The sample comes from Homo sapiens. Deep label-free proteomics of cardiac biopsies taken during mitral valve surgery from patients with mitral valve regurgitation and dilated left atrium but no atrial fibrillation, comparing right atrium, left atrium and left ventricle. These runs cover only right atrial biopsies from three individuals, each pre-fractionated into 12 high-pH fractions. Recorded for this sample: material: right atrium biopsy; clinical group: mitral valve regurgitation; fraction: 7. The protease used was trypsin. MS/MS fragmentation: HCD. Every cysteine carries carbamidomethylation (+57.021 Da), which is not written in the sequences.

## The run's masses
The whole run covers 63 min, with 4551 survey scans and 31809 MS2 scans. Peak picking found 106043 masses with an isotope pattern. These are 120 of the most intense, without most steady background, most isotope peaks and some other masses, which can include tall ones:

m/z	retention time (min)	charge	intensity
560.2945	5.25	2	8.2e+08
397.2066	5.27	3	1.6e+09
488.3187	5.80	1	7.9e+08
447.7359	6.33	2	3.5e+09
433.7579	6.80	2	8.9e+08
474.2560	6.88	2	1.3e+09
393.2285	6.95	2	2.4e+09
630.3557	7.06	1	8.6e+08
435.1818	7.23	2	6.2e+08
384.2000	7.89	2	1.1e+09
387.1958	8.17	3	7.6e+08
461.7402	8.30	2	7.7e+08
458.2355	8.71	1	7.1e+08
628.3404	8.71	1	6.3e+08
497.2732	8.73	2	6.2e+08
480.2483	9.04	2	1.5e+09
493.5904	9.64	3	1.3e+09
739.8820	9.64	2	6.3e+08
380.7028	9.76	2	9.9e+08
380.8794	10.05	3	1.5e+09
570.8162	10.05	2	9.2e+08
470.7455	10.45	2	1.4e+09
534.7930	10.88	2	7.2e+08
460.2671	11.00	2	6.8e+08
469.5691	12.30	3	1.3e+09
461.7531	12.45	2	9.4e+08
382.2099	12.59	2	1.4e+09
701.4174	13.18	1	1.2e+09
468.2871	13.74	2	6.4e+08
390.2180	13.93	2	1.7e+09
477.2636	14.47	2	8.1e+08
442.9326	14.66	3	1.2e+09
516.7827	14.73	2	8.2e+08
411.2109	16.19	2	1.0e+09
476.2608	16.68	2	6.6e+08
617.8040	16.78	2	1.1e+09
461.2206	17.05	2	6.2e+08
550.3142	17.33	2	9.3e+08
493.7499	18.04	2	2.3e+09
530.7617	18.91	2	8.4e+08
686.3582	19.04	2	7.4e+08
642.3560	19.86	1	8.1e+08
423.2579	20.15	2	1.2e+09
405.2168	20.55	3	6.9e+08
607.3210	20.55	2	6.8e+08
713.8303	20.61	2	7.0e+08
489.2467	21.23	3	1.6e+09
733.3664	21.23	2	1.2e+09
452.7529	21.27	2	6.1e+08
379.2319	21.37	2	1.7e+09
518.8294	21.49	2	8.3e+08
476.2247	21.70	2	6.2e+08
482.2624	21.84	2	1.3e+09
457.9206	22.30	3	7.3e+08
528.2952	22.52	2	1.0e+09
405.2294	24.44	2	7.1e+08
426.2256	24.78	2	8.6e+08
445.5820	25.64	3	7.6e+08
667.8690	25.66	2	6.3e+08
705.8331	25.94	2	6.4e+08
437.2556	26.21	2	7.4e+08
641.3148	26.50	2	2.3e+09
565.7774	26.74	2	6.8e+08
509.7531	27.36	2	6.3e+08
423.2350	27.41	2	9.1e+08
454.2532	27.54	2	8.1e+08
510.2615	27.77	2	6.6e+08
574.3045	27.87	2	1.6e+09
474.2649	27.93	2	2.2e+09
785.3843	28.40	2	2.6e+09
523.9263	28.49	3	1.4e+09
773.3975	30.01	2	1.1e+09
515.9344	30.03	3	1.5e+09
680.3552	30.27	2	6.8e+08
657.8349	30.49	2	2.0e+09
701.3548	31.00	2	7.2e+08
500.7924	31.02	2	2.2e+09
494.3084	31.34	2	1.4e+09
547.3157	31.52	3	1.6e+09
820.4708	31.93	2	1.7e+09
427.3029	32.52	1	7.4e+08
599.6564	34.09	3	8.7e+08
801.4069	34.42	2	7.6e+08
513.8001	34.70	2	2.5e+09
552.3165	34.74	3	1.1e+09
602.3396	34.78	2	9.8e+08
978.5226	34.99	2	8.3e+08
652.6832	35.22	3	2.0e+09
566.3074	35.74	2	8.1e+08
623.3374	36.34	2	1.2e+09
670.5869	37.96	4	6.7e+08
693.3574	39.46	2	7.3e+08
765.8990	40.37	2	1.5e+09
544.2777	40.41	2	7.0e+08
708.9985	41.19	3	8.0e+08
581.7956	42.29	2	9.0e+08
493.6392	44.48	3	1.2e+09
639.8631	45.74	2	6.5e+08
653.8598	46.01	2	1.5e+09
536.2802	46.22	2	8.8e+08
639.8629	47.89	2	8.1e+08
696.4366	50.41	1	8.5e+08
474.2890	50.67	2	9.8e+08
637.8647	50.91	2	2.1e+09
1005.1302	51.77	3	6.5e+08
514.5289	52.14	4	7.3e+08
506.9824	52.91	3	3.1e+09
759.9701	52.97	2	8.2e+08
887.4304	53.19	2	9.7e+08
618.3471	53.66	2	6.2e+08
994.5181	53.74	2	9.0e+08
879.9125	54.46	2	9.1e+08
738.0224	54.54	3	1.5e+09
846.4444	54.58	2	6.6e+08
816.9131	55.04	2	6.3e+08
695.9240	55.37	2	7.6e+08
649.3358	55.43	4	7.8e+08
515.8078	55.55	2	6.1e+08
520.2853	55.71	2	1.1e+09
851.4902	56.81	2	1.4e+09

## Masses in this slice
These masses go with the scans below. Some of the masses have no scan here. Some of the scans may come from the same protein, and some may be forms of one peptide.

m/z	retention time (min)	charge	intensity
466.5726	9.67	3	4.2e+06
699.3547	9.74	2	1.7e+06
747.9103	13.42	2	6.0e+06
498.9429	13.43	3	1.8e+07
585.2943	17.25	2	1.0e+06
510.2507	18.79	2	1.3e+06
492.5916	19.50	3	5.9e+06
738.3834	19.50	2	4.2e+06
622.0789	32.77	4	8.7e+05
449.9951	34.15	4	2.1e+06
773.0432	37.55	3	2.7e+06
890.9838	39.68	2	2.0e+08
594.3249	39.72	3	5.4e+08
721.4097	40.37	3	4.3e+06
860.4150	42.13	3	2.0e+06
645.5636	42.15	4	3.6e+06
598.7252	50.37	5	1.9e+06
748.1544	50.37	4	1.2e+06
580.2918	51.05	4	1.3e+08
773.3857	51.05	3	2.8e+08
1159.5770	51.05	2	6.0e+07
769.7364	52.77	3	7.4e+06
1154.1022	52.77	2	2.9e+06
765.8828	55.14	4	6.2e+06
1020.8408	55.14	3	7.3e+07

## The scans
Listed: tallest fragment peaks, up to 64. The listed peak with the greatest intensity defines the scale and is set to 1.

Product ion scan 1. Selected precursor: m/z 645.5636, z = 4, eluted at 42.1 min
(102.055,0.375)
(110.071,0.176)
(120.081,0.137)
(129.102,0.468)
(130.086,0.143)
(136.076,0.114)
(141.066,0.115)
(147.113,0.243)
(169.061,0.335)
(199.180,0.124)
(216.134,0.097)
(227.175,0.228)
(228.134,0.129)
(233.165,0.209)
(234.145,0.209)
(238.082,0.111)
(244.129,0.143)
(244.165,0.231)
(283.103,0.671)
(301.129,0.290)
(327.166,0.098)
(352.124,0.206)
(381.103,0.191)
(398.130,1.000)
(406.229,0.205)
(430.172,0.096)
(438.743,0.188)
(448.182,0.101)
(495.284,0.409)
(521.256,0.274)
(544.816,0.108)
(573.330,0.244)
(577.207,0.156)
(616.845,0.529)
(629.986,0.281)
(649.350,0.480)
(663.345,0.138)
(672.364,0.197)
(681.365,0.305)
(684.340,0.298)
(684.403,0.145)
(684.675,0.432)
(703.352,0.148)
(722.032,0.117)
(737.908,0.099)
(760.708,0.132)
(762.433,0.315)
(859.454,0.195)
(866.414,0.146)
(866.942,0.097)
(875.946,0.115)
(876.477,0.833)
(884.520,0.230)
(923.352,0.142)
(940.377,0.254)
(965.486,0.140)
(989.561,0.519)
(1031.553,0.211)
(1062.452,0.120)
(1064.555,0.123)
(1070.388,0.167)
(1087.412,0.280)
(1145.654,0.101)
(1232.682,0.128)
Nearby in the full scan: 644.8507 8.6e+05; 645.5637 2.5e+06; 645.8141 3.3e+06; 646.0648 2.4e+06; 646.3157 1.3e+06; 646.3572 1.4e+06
Explained peaks: y1 +K = 147.113, y2 +S = 234.145, y4 +AT = 406.229, y5 +D = 521.256, y6 +K = 649.350, y7 +L = 762.433, y8 +N = 876.477, y8++ = 438.743, y9 +I = 989.561, y9++ = 495.284, y10++ +V = 544.816, y11 +G = 1145.654, y11++ = 573.330, y12 +S = 1232.682, y12++ = 616.845, y13++ +E = 681.365, y14++ +I = 737.908, y16++ +EM[Oxidation] = 875.946, y17+++ +H = 629.986, y18+++ +Y = 684.340, y19+++ +L = 722.032, y1-H2O = 129.102, y1-NH3 = 130.086, y2-H2O = 216.134, y8-NH3 = 859.454, y13-H2O++ = 672.364, y16-H2O++ = 866.942, b2-H2O = 169.061, b3-H2O = 283.103, b4-H2O = 398.130, b8-H2O = 940.377, b9-H2O = 1087.412, a1 = 102.055, int IN = 228.134, int KD = 244.129, int YH = 301.129, int YHE = 430.172, int YHEM[Oxidation] = 577.207, immonium H = 110.071, immonium Y = 136.076, y18+++ iso1 = 684.675
Best candidate: EGNDLYHEM[Oxidation]IESGVINLKDATSK - 0.99

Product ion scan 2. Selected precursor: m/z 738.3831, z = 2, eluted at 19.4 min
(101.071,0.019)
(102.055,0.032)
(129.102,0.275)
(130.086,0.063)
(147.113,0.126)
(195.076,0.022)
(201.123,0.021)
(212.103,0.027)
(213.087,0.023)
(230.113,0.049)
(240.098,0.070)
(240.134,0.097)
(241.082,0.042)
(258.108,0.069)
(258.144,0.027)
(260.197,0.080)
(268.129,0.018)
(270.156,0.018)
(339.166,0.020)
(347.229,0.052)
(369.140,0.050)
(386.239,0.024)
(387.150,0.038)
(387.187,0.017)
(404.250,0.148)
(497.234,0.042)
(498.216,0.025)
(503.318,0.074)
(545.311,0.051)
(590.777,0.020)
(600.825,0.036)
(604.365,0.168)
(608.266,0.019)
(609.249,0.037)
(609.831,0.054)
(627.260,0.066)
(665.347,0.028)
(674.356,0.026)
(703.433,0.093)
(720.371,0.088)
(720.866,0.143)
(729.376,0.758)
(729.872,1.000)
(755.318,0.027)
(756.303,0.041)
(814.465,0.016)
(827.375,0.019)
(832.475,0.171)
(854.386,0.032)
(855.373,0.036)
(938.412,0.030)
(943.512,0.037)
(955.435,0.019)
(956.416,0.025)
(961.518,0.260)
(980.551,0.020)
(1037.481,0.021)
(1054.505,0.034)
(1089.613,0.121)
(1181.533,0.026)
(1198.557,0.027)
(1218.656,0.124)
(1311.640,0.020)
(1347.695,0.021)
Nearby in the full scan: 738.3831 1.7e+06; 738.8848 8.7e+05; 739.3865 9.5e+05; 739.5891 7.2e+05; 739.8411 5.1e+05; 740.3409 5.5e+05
Explained peaks: y1 +K = 147.113, y2 +L = 260.197, y3 +S = 347.229, y4 +G = 404.250, y5 +V = 503.318, y6 +T = 604.365, y7 +V = 703.433, y8 +E = 832.475, y9 +E = 961.518, y10 +K = 1089.613, y10++ = 545.311, y11 +E = 1218.656, y11++ = 609.831, y12 +E = 1347.695, y12++ = 674.356, b2 +QE = 258.108, b3 +E = 387.150, y1-H2O = 129.102, y1-NH3 = 130.086, y4-H2O = 386.239, y8-H2O = 814.465, y9-H2O = 943.512, y11-H2O++ = 600.825, y12-H2O++ = 665.347, b2-H2O = 240.098, b2-NH3 = 241.082, b3-H2O = 369.140, b4-H2O = 497.234, b4-NH3 = 498.216, b5-NH3 = 627.260, b6-H2O = 755.318, b6-NH3 = 756.303, b7-H2O = 854.386, b7-NH3 = 855.373, b8-H2O = 955.435, b8-NH3 = 956.416, b9-H2O = 1054.505, b11-H2O = 1198.557, b12-H2O = 1311.640, a1 = 101.071, a2 = 230.113, precursor-H2O++ = 729.376, precursor-NH3++ = 729.872, int VT = 201.123, int EK-H2O = 240.134, int EK = 258.144, int EEK = 387.187, immonium E = 102.055
Best candidate: QEEKEEVTVGSLK - 0.99

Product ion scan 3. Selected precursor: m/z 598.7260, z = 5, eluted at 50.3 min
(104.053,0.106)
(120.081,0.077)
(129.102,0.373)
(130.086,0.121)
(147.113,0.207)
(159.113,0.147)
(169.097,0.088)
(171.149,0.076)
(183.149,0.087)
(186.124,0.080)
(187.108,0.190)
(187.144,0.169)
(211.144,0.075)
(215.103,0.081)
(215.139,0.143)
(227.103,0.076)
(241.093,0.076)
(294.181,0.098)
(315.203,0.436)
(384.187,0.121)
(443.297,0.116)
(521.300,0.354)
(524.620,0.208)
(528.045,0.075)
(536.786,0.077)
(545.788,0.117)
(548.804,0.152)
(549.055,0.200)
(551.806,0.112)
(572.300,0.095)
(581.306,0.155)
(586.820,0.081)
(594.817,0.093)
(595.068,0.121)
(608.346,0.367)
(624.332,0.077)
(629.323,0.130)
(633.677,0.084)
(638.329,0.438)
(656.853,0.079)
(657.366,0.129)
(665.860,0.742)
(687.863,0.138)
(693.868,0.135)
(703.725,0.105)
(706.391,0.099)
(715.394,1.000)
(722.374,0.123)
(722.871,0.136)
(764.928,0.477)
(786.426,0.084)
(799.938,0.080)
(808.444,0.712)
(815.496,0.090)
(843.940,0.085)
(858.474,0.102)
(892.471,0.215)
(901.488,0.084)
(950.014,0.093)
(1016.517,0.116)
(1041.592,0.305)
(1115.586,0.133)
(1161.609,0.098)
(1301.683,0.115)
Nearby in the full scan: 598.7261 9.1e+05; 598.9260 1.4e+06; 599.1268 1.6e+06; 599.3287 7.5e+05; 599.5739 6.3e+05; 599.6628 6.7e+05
Explained peaks: y1 +K = 147.113, y3 +PA = 315.203, y4 +K = 443.297, y9++ = 551.806, y10++ +L = 608.346, y11++ +D = 665.860, y12++ +V = 715.394, y13++ +V = 764.928, y14++ +S = 808.444, b2 +LT = 215.139, b8 = 892.471, b10++ +PT = 545.788, b11 +A = 1161.609, b11++ = 581.306, b12++ +N = 638.329, b13++ +V = 687.863, y1-H2O = 129.102, y1-NH3 = 130.086, y11-H2O++ = 656.853, y12-H2O++ = 706.391, y14-NH3++ = 799.938, b10-H2O++ = 536.786, b11-H2O++ = 572.300, b12-H2O++ = 629.323, b14-H2O++ = 722.374, b14-NH3++ = 722.871, a2 = 187.144, int VS-CO = 159.113, int PA = 169.097, int VS = 187.108, int VD = 215.103, int PTAN = 384.187, immonium M = 104.053, immonium F = 120.081
Best candidate: LTGM[Oxidation]AFRVPTANVSVVDLTCRLEKPAK - 0.99

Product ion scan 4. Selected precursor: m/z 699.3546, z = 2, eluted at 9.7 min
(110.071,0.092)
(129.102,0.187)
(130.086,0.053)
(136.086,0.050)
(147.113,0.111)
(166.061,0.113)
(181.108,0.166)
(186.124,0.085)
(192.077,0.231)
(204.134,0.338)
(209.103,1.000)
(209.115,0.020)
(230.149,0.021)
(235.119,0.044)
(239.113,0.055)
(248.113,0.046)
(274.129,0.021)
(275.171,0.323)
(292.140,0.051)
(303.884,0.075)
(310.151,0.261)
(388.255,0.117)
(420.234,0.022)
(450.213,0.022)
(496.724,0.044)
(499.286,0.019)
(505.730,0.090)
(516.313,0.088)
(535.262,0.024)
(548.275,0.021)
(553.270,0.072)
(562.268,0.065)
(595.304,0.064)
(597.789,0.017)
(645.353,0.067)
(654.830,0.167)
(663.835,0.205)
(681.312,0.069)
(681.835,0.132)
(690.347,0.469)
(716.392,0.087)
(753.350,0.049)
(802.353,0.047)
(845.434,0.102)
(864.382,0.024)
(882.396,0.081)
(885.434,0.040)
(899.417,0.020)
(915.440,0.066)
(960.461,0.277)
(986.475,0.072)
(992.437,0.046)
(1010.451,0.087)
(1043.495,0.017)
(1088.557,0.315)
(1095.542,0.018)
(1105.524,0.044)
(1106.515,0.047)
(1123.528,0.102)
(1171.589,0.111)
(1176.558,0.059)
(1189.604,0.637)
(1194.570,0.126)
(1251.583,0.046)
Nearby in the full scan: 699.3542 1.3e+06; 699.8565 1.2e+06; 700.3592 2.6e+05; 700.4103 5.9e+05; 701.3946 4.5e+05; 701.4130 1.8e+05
Explained peaks: y1 +K = 147.113, y2 +G = 204.134, y3 +A = 275.171, y4 +L = 388.255, y5 +Q = 516.313, y6 +E = 645.353, y7 +A = 716.392, y8 +E = 845.434, y9 +D = 960.461, y10 +K = 1088.557, y11 +T = 1189.604, y11++ = 595.304, y12++ +H = 663.835, b2 +AH = 209.103, b3 +T = 310.151, b5 +KD = 553.270, b7 +EA = 753.350, b8 +E = 882.396, b9 +Q = 1010.451, b9++ = 505.730, b10 +L = 1123.528, b10++ = 562.268, b11 +A = 1194.570, b11++ = 597.789, b12 +G = 1251.583, y1-H2O = 129.102, y1-NH3 = 130.086, y2-H2O = 186.124, y5-NH3 = 499.286, y11-H2O = 1171.589, y12-H2O++ = 654.830, b3-H2O = 292.140, b4-H2O = 420.234, b5-H2O = 535.262, b8-H2O = 864.382, b9-H2O = 992.437, b9-H2O++ = 496.724, b10-H2O = 1105.524, b10-NH3 = 1106.515, b11-H2O = 1176.558, a2 = 181.108, a10 = 1095.542, precursor-H2O++ = 690.347, int TK = 230.149, int HT = 239.113, immonium H = 110.071
Best candidate: AHTKDEAEQLAGK - 0.99

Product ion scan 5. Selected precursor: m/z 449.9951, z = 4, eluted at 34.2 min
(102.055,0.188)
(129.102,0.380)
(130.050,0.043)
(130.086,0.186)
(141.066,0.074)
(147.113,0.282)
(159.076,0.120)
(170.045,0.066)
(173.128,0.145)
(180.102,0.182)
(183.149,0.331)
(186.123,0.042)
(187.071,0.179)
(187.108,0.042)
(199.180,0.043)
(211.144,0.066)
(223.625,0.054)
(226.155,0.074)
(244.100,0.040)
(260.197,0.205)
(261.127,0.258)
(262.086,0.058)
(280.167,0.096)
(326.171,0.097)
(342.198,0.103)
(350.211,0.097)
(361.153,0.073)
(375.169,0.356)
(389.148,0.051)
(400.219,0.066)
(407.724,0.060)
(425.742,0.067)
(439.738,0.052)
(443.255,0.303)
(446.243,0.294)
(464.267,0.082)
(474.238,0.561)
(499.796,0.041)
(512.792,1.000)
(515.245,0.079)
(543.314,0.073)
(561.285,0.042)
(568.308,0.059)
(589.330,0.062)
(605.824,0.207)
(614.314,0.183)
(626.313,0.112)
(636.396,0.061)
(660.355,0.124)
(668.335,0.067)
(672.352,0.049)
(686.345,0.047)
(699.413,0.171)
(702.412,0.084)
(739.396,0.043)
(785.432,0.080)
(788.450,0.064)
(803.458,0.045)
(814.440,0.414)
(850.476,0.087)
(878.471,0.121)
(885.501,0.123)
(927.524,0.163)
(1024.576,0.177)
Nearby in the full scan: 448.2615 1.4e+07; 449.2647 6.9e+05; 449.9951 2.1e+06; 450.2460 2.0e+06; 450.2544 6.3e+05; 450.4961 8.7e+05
Explained peaks: y1 +K = 147.113, y2 +I = 260.197, y6 = 699.413, y6++ = 350.211, y7 +D = 814.440, y7++ = 407.724, y8 +I = 927.524, y8++ = 464.267, y9 +P = 1024.576, y9++ = 512.792, y9+++ = 342.198, y11++ +GE = 605.824, b2 +IM[Oxidation] = 261.127, b3 +N = 375.169, b4 +V = 474.238, y1-H2O = 129.102, y1-NH3 = 130.086, y10-H2O++ = 568.308, a4 = 446.243, int GE-CO = 159.076, int PI-CO = 183.149, int GE = 187.071, int PI = 211.144, int M[Oxidation]N = 262.086, int PID = 326.171, int M[Oxidation]NV = 361.153, int PIDERG = 668.335, immonium E = 102.055
Best candidate: IM[Oxidation]NVIGEPIDERGPIK - 0.99

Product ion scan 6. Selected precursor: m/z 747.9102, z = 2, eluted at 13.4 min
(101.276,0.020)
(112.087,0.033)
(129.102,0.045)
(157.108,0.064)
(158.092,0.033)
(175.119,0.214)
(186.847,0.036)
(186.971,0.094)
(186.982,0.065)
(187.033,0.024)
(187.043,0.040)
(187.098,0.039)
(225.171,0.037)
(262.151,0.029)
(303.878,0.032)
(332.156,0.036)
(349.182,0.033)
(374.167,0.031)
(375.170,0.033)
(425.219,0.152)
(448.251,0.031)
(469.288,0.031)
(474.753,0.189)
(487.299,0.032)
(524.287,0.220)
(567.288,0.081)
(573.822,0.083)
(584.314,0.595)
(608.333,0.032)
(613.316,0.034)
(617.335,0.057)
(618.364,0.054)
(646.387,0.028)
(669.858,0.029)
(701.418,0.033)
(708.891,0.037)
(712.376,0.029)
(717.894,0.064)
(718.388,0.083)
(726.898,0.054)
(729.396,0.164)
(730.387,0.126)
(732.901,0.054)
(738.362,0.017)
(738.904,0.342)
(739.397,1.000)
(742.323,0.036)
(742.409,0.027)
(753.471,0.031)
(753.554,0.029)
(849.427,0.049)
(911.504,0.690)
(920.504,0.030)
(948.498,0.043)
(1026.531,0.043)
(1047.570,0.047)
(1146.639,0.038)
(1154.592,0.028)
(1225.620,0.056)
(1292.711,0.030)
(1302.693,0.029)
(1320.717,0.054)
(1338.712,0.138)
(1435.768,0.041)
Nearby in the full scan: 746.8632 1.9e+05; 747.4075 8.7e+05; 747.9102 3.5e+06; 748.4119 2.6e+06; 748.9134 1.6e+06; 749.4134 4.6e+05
Explained peaks: y1 +R = 175.119, y2 +S = 262.151, y3 +S = 349.182, y4 +V = 448.251, y6 +VV = 646.387, y9 +GAH = 911.504, y10 +D = 1026.531, y11 +Q = 1154.592, y12 +A = 1225.620, y12++ = 613.316, y13 +L = 1338.712, y13++ = 669.858, b4 = 469.288, b5 +D = 584.314, b7 +GA = 712.376, b8 +H = 849.427, b8++ = 425.219, b9 +V = 948.498, b9++ = 474.753, b10 +V = 1047.570, b10++ = 524.287, b11 +V = 1146.639, b11++ = 573.822, b12++ +S = 617.335, y1-H2O = 157.108, y1-NH3 = 158.092, y3-NH3 = 332.156, b5-NH3 = 567.288, b12-H2O++ = 608.333, b13-H2O = 1302.693, a9 = 920.504, precursor-H2O++ = 738.904, precursor-NH3++ = 739.397, immonium R-NH3 = 112.087
Best candidate: RLAQDGAHVVVSSR - 0.99

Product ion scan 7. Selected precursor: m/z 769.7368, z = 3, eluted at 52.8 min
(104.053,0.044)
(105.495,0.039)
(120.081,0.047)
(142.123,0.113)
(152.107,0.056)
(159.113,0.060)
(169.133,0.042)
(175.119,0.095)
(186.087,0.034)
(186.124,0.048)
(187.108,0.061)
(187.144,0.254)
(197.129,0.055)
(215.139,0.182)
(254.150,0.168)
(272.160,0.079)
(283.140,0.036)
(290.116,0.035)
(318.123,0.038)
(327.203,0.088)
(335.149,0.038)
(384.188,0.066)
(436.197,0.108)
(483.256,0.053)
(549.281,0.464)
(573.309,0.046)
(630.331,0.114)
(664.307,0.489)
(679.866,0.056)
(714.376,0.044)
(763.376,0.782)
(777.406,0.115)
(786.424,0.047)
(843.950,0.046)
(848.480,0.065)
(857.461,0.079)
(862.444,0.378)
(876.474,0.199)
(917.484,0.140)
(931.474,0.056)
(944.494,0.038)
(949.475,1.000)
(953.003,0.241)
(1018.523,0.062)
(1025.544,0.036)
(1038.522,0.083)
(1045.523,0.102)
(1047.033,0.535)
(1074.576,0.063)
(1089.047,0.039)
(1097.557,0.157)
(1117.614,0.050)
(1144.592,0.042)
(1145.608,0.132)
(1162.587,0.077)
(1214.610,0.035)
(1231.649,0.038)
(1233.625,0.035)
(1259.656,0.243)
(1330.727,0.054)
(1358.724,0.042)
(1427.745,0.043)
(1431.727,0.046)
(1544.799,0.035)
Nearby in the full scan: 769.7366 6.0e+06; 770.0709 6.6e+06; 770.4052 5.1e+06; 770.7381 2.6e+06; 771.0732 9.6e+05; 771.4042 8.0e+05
Explained peaks: y1 +R = 175.119, y2 +C = 335.149, y3 +T = 436.197, y4 +L = 549.281, y5 +D = 664.307, y6 +V = 763.376, y7 +V = 862.444, y8 +S = 949.475, y10 +NV = 1162.587, y11 +A = 1233.625, y13 +PT = 1431.727, y15++ +RV = 843.950, y16++ +F = 917.484, y17++ +A = 953.003, y18++ +M = 1018.523, y19++ +G = 1047.033, y20++ +T = 1097.557, b2 +LT = 215.139, b3 +G = 272.160, b7 = 777.406, b8 +V = 876.474, b10 +PT = 1074.576, b11 +A = 1145.608, b11++ = 573.309, b12 +N = 1259.656, b12++ = 630.331, b13 +V = 1358.724, b13++ = 679.866, y2-NH3 = 318.123, y8-H2O = 931.474, y17-NH3++ = 944.494, y19-NH3++ = 1038.522, y20-NH3++ = 1089.047, b2-H2O = 197.129, b3-H2O = 254.150, b14-H2O = 1427.745, b14-H2O++ = 714.376, a2 = 187.144, a8 = 848.480, a11 = 1117.614, a13 = 1330.727, int VS-CO = 159.113, int AN = 186.087, int VS = 187.108, int TGM = 290.116, int PTAN = 384.188, int PTANV = 483.256, immonium M = 104.053, immonium F = 120.081
Best candidate: LTGMAFRVPTANVSVVDLTCR - 0.99

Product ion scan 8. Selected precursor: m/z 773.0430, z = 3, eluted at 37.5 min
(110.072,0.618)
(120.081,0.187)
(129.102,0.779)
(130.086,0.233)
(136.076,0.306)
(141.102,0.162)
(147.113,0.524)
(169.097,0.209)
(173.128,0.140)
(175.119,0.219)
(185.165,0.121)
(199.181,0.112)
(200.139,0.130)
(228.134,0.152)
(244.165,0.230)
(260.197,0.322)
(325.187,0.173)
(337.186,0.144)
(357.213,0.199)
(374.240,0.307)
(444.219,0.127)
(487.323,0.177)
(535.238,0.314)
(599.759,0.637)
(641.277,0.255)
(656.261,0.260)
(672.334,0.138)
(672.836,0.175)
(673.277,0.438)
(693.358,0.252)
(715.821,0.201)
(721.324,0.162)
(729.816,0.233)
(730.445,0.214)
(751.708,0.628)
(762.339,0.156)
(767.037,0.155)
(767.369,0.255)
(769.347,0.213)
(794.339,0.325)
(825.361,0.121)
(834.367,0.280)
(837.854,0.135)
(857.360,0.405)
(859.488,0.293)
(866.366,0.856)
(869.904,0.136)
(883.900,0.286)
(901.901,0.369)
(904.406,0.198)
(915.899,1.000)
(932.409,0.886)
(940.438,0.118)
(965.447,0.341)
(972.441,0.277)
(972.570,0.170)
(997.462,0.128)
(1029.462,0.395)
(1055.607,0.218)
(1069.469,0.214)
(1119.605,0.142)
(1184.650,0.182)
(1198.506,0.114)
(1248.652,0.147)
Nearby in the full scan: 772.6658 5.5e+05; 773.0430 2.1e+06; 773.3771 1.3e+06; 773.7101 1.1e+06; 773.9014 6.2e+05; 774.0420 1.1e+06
Explained peaks: y1 +K = 147.113, y2 +L = 260.197, y3 +N = 374.240, y4 +I = 487.323, y4++ = 244.165, y7 +SGV = 730.445, y8 +E = 859.488, y9 +I = 972.570, y10 +M[Oxidation] = 1119.605, y11 +E = 1248.652, y12++ +H = 693.358, b4 = 444.219, b6 +N[Ammonia-loss]D = 656.261, b7 +L = 769.347, b8 +Y = 932.409, b9 +H = 1069.469, b9++ = 535.238, b10 +E = 1198.506, b10++ = 599.759, b11++ +M[Oxidation] = 673.277, b12++ +I = 729.816, b13++ +E = 794.339, b14++ +S = 837.854, b15++ +G = 866.366, b16++ +V = 915.899, b17++ +I = 972.441, b18++ +N = 1029.462, y1-H2O = 129.102, y1-NH3 = 130.086, y3-NH3 = 357.213, y10-CH4SO = 1055.607, y11-CH4SO = 1184.650, b15-H2O++ = 857.360, precursor-CH4SO+++ = 751.708, precursor-H2O+++ = 767.037, precursor-NH3+++ = 767.369, int IN-CO = 200.139, int IN = 228.134, immonium H = 110.072, immonium Y = 136.076
Best candidate: TREGN[Ammonia-loss]DLYHEM[Oxidation]IESGVINLK - 0.70

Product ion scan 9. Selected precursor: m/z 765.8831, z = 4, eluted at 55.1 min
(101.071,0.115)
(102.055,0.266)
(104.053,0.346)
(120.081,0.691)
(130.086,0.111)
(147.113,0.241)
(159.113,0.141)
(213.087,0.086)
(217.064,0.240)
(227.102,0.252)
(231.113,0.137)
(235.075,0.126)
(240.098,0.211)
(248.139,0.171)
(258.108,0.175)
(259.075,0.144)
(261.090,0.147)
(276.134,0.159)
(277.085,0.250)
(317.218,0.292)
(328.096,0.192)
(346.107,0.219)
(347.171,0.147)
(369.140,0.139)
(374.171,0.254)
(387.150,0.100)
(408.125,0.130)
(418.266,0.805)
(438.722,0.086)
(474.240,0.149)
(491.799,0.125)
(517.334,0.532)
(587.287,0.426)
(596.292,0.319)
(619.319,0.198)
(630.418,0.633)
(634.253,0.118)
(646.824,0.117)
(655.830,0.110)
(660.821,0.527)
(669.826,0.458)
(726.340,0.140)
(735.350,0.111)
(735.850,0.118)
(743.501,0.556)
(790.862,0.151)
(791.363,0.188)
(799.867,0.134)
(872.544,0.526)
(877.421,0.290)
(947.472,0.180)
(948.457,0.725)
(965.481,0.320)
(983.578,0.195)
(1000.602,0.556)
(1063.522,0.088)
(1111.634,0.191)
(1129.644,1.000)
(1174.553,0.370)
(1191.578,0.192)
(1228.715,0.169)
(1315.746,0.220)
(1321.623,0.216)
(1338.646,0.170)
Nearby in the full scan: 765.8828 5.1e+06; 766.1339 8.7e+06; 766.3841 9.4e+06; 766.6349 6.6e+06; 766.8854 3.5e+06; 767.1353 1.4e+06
Explained peaks: y1 +K = 147.113, y3 +GI = 317.218, y3++ = 159.113, y4 +T = 418.266, y5 +V = 517.334, y6 +L = 630.418, y7 +I = 743.501, y8 +E = 872.544, y9 +Q = 1000.602, y10 +E = 1129.644, y11 +V = 1228.715, y12 +S = 1315.746, b2 +QF = 276.134, b3 +A = 347.171, b9 = 965.481, b11 +PE = 1191.578, b11++ = 596.292, b12 +F = 1338.646, b12++ = 669.826, b13++ +M = 735.350, b14++ +E = 799.867, y1-NH3 = 130.086, y9-NH3 = 983.578, y9-H2O++ = 491.799, y10-H2O = 1111.634, b8-NH3 = 877.421, b8-H2O++ = 438.722, b9-H2O = 947.472, b9-NH3 = 948.457, b9-H2O++ = 474.240, b11-NH3 = 1174.553, b11-H2O++ = 587.287, b12-NH3 = 1321.623, b12-H2O++ = 660.821, b13-H2O++ = 726.340, b14-H2O++ = 790.862, a1 = 101.071, a2 = 248.139, int M[Oxidation]S-H2O = 217.064, int PE = 227.102, int M[Oxidation]S = 235.075, int EQ-H2O = 240.098, int EQ = 258.108, int EM[Oxidation]-H2O = 259.075, int ME = 261.090, int EM[Oxidation] = 277.085, int EQE-H2O = 369.140, int PEF = 374.171, int EQE = 387.150, int MEM[Oxidation] = 408.125, int PIHAEA = 619.319, int PEFME = 634.253, immonium E = 102.055, immonium M = 104.053, immonium F = 120.081, b13++ iso1 = 735.850, b14-H2O++ iso1 = 791.363
Best candidate: QFAPIHAEAPEFMEM[Oxidation]SVEQEILVTGIK - 0.90 or QFAPIHAEAPEFM[Oxidation]EMSVEQEILVTGIK - 0.05
The peaks do not settle the modification site.

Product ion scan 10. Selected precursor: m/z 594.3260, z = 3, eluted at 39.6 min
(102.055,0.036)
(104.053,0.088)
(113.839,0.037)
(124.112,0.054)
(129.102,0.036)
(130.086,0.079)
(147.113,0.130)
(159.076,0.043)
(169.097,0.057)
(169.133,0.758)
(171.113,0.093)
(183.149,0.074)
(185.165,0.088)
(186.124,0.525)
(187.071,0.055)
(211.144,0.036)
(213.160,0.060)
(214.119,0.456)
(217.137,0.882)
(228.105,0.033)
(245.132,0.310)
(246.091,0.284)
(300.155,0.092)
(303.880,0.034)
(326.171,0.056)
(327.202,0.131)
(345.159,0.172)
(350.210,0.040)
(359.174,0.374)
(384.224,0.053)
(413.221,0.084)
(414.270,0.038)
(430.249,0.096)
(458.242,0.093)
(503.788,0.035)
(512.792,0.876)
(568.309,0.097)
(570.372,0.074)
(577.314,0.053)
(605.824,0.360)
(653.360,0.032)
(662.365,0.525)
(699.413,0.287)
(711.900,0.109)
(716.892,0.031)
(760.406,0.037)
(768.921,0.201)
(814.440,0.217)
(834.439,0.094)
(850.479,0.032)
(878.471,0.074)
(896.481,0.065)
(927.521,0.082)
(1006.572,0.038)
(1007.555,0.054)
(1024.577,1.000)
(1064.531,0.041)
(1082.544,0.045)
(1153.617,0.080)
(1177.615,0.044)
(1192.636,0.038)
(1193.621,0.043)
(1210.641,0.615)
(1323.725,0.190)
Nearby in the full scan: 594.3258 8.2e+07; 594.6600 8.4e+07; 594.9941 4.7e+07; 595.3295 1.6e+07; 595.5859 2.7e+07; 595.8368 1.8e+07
Compared with scan 5, the neutral mass is about 16.00 Da lighter. Shared peaks include that scan's y1, y6, y6++, y7, y8, y9, y9++ and y11++. Shifted by that mass: that scan's b2 to 245.132, b3 to 359.174, b4 to 458.242.
Explained peaks: y1 +K = 147.113, y4 +GPI = 414.270, y5 +R = 570.372, y6 +E = 699.413, y6++ = 350.210, y7 +D = 814.440, y8 +I = 927.521, y9 +P = 1024.577, y9++ = 512.792, y10 +E = 1153.617, y10++ = 577.314, y11 +G = 1210.641, y11++ = 605.824, y12 +I = 1323.725, y12++ = 662.365, y13++ +V = 711.900, y14++ +N = 768.921, y15++ +M = 834.439, b2 +IM = 245.132, b3 +N = 359.174, b4 +V = 458.242, b10 = 1082.544, y1-H2O = 129.102, y1-NH3 = 130.086, y9-H2O = 1006.572, y9-NH3 = 1007.555, y9-H2O++ = 503.788, y10-H2O++ = 568.309, y11-H2O = 1192.636, y11-NH3 = 1193.621, y12-H2O++ = 653.360, y14-NH3++ = 760.406, a2 = 217.137, a4 = 430.249, int GE-CO = 159.076, int IG = 171.113, int PI-CO = 183.149, int VI-CO = 185.165, int NV-CO = 186.124, int GE = 187.071, int PI = 211.144, int VI = 213.160, int NV = 214.119, int MN = 246.091, int IGE = 300.155, int PID = 326.171, int NVI = 327.202, int MNV = 345.159, int NVIG = 384.224, immonium E = 102.055, immonium M = 104.053
Best candidate: IMNVIGEPIDERGPIK - 0.99

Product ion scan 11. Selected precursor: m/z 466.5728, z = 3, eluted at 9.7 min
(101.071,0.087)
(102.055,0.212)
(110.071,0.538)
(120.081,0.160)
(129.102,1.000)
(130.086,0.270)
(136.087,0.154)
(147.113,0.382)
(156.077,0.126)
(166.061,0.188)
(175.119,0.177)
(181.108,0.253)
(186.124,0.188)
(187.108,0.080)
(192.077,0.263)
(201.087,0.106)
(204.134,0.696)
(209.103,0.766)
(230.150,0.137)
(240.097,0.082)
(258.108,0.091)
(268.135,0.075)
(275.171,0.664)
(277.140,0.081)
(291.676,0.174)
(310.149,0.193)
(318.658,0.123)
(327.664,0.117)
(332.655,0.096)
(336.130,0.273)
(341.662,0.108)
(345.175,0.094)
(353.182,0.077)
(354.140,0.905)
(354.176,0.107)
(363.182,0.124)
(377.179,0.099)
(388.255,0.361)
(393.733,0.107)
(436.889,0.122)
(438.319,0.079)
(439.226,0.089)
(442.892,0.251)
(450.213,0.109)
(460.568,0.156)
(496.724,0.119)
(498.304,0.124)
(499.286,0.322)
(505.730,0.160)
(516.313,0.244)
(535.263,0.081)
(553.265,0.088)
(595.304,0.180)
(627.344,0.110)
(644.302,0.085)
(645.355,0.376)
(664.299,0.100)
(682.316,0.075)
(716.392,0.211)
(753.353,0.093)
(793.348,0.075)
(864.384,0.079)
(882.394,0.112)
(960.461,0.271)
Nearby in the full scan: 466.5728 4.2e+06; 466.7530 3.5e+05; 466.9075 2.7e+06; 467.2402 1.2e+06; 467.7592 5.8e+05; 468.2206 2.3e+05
Same neutral mass as scan 4, in a different charge state and at about the same time. Shared peaks include scan 4's y2, y3, y4, y5, y6, y7, y9 and y11++.
Explained peaks: y1 +K = 147.113, y2 +G = 204.134, y3 +A = 275.171, y4 +L = 388.255, y5 +Q = 516.313, y6 +E = 645.355, y7 +A = 716.392, y9 +DE = 960.461, y11++ +TK = 595.304, y12+++ +H = 442.892, b2 +AH = 209.103, b3 +T = 310.149, b5++ +KD = 277.140, b6 +E = 682.316, b6++ = 341.662, b7 +A = 753.353, b7++ = 377.179, b8 +E = 882.394, b9++ +Q = 505.730, y1-H2O = 129.102, y1-NH3 = 130.086, y2-H2O = 186.124, y2-NH3 = 187.108, y5-NH3 = 499.286, y6-H2O = 627.344, b5-H2O = 535.263, b5-H2O++ = 268.135, b6-H2O = 664.299, b6-H2O++ = 332.655, b8-H2O = 864.384, b9-H2O++ = 496.724, a2 = 181.108, precursor-H2O+++ = 460.568, int EA = 201.087, int TK = 230.150, int EQ-H2O = 240.097, int EQ = 258.108, int TKD = 345.175, immonium Q = 101.071, immonium E = 102.055, immonium H = 110.071
Best candidate: AHTKDEAEQLAGK - 0.99

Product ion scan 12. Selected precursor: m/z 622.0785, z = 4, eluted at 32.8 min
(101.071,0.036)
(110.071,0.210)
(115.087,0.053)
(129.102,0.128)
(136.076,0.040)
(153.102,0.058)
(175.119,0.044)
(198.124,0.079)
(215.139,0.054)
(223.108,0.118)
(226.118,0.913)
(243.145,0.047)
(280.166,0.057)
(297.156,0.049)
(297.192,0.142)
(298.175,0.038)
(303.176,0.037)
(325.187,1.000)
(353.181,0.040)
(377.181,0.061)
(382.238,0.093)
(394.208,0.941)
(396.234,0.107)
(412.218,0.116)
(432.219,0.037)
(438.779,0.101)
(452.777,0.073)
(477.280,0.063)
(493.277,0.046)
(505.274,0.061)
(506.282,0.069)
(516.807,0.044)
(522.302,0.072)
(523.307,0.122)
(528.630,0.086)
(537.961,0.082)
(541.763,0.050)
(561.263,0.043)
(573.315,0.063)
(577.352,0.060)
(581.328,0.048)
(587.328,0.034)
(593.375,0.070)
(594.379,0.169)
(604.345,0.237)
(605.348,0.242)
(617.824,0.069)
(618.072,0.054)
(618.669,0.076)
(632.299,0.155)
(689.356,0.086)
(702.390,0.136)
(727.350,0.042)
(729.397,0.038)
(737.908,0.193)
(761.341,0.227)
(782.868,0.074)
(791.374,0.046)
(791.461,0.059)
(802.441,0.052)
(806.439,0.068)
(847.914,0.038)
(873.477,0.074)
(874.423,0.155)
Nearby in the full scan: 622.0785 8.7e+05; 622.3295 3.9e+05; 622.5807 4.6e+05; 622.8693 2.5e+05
Explained peaks: y1 +R = 175.119, y3 +GA = 303.176, y4 +E = 432.219, y5 +E = 561.263, y6 +A = 632.299, y7 +E = 761.341, y8 +L = 874.423, y10++ +AH = 541.763, y13++ +ELE = 727.350, y14++ +Q = 791.374, y15++ +I = 847.914, b6 = 791.461, b6++ = 396.234, b7++ +I = 452.777, b8++ +Q = 516.807, b9++ +E = 581.328, b11++ +LE = 702.390, b12++ +A = 737.908, b13++ +H = 806.439, b13+++ = 537.961, b15+++ +LE = 618.669, y14-NH3++ = 782.868, b12-NH3++ = 729.397, precursor-NH3++++ = 617.824, immonium Q = 101.071, immonium H = 110.071, precursor-NH3++++ iso1 = 618.072
Best candidate: KRLQQHIQELEAHLEAEEGAR - 0.99

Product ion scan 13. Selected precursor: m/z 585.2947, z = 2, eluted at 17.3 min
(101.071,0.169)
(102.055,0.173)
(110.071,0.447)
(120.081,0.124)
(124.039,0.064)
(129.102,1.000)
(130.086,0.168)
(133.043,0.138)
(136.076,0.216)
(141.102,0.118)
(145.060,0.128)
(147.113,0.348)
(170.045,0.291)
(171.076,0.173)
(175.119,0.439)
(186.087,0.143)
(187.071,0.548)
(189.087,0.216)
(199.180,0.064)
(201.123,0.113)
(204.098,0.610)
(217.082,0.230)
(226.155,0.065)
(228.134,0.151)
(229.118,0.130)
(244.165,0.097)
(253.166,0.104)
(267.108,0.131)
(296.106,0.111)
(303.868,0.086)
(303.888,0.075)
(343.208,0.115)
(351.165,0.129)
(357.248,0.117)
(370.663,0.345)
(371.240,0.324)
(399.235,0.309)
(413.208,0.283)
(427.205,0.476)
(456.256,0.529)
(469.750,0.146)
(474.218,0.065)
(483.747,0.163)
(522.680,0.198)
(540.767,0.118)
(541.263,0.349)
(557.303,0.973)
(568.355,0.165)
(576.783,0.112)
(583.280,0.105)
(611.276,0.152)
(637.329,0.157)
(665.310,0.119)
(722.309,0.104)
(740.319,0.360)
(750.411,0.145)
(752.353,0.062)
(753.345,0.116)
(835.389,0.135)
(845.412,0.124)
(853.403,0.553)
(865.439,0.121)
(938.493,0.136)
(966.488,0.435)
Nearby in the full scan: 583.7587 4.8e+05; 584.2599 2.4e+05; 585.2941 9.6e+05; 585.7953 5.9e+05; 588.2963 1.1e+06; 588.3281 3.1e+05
Explained peaks: y2 +NA = 204.098, y7++ = 413.208, b2 +TD = 217.082, b4 +KE = 474.218, b5 +H = 611.276, b6 +E = 740.319, b6++ = 370.663, b7 +L = 853.403, b7++ = 427.205, b8 +L = 966.488, b8++ = 483.747, b9++ +N = 540.767, y2-H2O = 186.087, y2-NH3 = 187.071, b6-H2O = 722.309, b7-H2O = 835.389, a2 = 189.087, a5 = 583.280, a8 = 938.493, precursor-NH3++ = 576.783, immonium E = 102.055, immonium H = 110.071
Best candidate: TDKEHELLNA - 0.99

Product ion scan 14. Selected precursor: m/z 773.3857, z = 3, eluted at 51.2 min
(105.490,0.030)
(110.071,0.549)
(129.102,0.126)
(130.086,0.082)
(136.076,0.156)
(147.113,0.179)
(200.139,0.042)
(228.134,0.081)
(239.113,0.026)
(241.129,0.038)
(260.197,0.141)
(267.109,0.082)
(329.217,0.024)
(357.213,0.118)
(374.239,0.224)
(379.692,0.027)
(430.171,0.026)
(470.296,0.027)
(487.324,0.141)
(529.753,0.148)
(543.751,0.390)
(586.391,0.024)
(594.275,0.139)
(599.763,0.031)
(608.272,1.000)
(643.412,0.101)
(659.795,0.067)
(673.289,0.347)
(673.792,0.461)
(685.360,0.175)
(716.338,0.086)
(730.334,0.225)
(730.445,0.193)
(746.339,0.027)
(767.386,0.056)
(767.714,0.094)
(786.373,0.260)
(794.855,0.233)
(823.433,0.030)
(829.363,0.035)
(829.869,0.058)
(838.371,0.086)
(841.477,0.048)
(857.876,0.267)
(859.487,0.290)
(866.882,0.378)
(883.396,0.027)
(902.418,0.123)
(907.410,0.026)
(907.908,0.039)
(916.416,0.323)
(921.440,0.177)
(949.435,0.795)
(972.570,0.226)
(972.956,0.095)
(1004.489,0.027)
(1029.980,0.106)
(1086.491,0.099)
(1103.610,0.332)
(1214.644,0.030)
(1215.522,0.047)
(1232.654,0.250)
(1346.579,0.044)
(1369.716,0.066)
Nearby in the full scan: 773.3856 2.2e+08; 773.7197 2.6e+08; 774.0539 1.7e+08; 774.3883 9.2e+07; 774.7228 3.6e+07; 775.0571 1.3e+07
Explained peaks: y1 +K = 147.113, y2 +L = 260.197, y3 +N = 374.239, y4 +I = 487.324, y5 +V = 586.391, y6 +G = 643.412, y7 +S = 730.445, y8 +E = 859.487, y9 +I = 972.570, y10 +M = 1103.610, y11 +E = 1232.654, y12 +H = 1369.716, y12++ = 685.360, y14++ +LY = 823.433, b6 = 673.289, b7 +L = 786.373, b8 +Y = 949.435, b9 +H = 1086.491, b9++ = 543.751, b10++ +E = 608.272, b11 +M = 1346.579, b11++ = 673.792, b12++ +I = 730.334, b13++ +E = 794.855, b14++ +S = 838.371, b15++ +G = 866.882, b16++ +V = 916.416, b17++ +I = 972.956, b18++ +N = 1029.980, y1-H2O = 129.102, y1-NH3 = 130.086, y3-NH3 = 357.213, y4-NH3 = 470.296, y8-H2O = 841.477, y11-H2O = 1214.644, b2-NH3 = 241.129, b10-NH3++ = 599.763, b14-H2O++ = 829.363, b15-H2O++ = 857.876, b16-H2O++ = 907.410, b16-NH3++ = 907.908, a8 = 921.440, precursor-H2O+++ = 767.386, precursor-NH3+++ = 767.714, int IN-CO = 200.139, int IN = 228.134, int HE-CO = 239.113, int HE = 267.109, int YHE = 430.171, immonium H = 110.071, immonium Y = 136.076, b14-H2O++ iso1 = 829.869
Best candidate: TREGNDLYHEMIESGVINLK - 0.99

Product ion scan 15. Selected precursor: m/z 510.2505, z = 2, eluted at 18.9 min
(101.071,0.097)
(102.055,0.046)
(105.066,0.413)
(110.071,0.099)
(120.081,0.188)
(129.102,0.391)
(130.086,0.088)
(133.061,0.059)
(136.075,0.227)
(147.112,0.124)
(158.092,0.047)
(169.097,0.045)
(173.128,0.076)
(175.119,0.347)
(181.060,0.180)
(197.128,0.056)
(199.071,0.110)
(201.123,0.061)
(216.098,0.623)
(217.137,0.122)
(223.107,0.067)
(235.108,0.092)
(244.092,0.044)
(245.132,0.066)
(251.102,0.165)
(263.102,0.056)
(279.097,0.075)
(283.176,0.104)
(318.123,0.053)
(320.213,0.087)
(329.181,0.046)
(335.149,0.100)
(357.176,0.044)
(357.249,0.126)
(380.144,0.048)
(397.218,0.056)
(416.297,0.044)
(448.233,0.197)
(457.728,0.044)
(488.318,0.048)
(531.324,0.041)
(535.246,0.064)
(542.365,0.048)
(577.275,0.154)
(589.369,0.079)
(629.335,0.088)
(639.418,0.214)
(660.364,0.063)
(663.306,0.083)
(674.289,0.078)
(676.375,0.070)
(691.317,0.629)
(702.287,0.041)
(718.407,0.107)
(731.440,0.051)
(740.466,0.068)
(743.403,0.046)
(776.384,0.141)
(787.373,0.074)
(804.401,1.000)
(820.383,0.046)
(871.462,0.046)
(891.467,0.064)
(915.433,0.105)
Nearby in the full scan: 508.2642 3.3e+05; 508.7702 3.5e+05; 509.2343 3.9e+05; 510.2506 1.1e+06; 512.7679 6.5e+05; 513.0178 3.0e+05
Explained peaks: y1 +R = 175.119, y2 +C = 335.149, y3 +L = 448.233, y4 +E = 577.275, y5 +N = 691.317, y6 +L = 804.401, b2 +SQ = 216.098, b3 +L = 329.181, y1-NH3 = 158.092, y2-NH3 = 318.123, y5-NH3 = 674.289, y6-NH3 = 787.373, y7-NH3 = 915.433, y7-H2O++ = 457.728, b2-NH3 = 199.071, int NE = 244.092, int LNE = 357.176, immonium Q = 101.071, immonium E = 102.055
Best candidate: SQLNELCR - 0.99

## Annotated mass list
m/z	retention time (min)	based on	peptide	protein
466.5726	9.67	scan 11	AHTKDEAEQLAGK	SYNE1
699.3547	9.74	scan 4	AHTKDEAEQLAGK	SYNE1
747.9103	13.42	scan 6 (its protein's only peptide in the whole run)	RLAQDGAHVVVSSR	DHRS4 (rests on one peptide)
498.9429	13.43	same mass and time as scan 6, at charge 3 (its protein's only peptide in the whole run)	RLAQDGAHVVVSSR	DHRS4 (rests on one peptide)
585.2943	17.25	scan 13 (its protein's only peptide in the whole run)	TDKEHELLNA	ICA1 (rests on one peptide)
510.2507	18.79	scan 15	SQLNELCR	SYNE1
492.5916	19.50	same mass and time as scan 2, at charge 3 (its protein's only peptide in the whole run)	QEEKEEVTVGSLK	STING1 (rests on one peptide)
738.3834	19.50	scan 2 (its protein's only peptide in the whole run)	QEEKEEVTVGSLK	STING1 (rests on one peptide)
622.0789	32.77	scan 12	KRLQQHIQELEAHLEAEEGAR	MYH14
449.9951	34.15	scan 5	IM[Oxidation]NVIGEPIDERGPIK	ATP5F1B
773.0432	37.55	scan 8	TREGN[Ammonia-loss]DLYHEM[Oxidation]IESGVINLK (uncertain)	ATP5F1B, if the peptide is right
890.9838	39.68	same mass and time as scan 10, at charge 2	IMNVIGEPIDERGPIK	ATP5F1B
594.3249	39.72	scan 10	IMNVIGEPIDERGPIK	ATP5F1B
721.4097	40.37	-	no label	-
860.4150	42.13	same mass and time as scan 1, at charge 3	EGNDLYHEM[Oxidation]IESGVINLKDATSK	ATP5F1B
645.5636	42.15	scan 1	EGNDLYHEM[Oxidation]IESGVINLKDATSK	ATP5F1B
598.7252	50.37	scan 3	LTGM[Oxidation]AFRVPTANVSVVDLTCRLEKPAK	GAPDH
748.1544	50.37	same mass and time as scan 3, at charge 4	LTGM[Oxidation]AFRVPTANVSVVDLTCRLEKPAK	GAPDH
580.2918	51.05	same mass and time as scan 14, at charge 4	TREGNDLYHEMIESGVINLK	ATP5F1B
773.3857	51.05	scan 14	TREGNDLYHEMIESGVINLK	ATP5F1B
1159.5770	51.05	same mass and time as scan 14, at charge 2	TREGNDLYHEMIESGVINLK	ATP5F1B
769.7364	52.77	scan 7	LTGMAFRVPTANVSVVDLTCR	GAPDH
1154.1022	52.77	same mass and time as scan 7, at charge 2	LTGMAFRVPTANVSVVDLTCR	GAPDH
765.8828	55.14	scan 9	QFAPIHAEAPEFMEM[Oxidation]SVEQEILVTGIK (site uncertain)	ATP5F1B
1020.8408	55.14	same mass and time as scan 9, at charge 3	QFAPIHAEAPEFMEM[Oxidation]SVEQEILVTGIK (site uncertain)	ATP5F1B

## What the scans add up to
- Scans 1, 5, 9, 10 and 14: 4 peptides of ATP synthase F(1) complex subunit beta, mitochondrial (ATP5F1B, P06576). These scans cover residues 144-159, 162-188 and 240-264 of its 529 residues. Scan 8 may belong here too.
- Scans 3 and 7: 2 peptides of Glyceraldehyde-3-phosphate dehydrogenase (GAPDH, P04406). These scans cover residues 228-254 of its 335 residues.
- Scans 4, 11 and 15: 2 peptides of Nesprin-1 (SYNE1, Q8NF91). These scans cover residues 3021-3028 and 6156-6168 of its 8797 residues.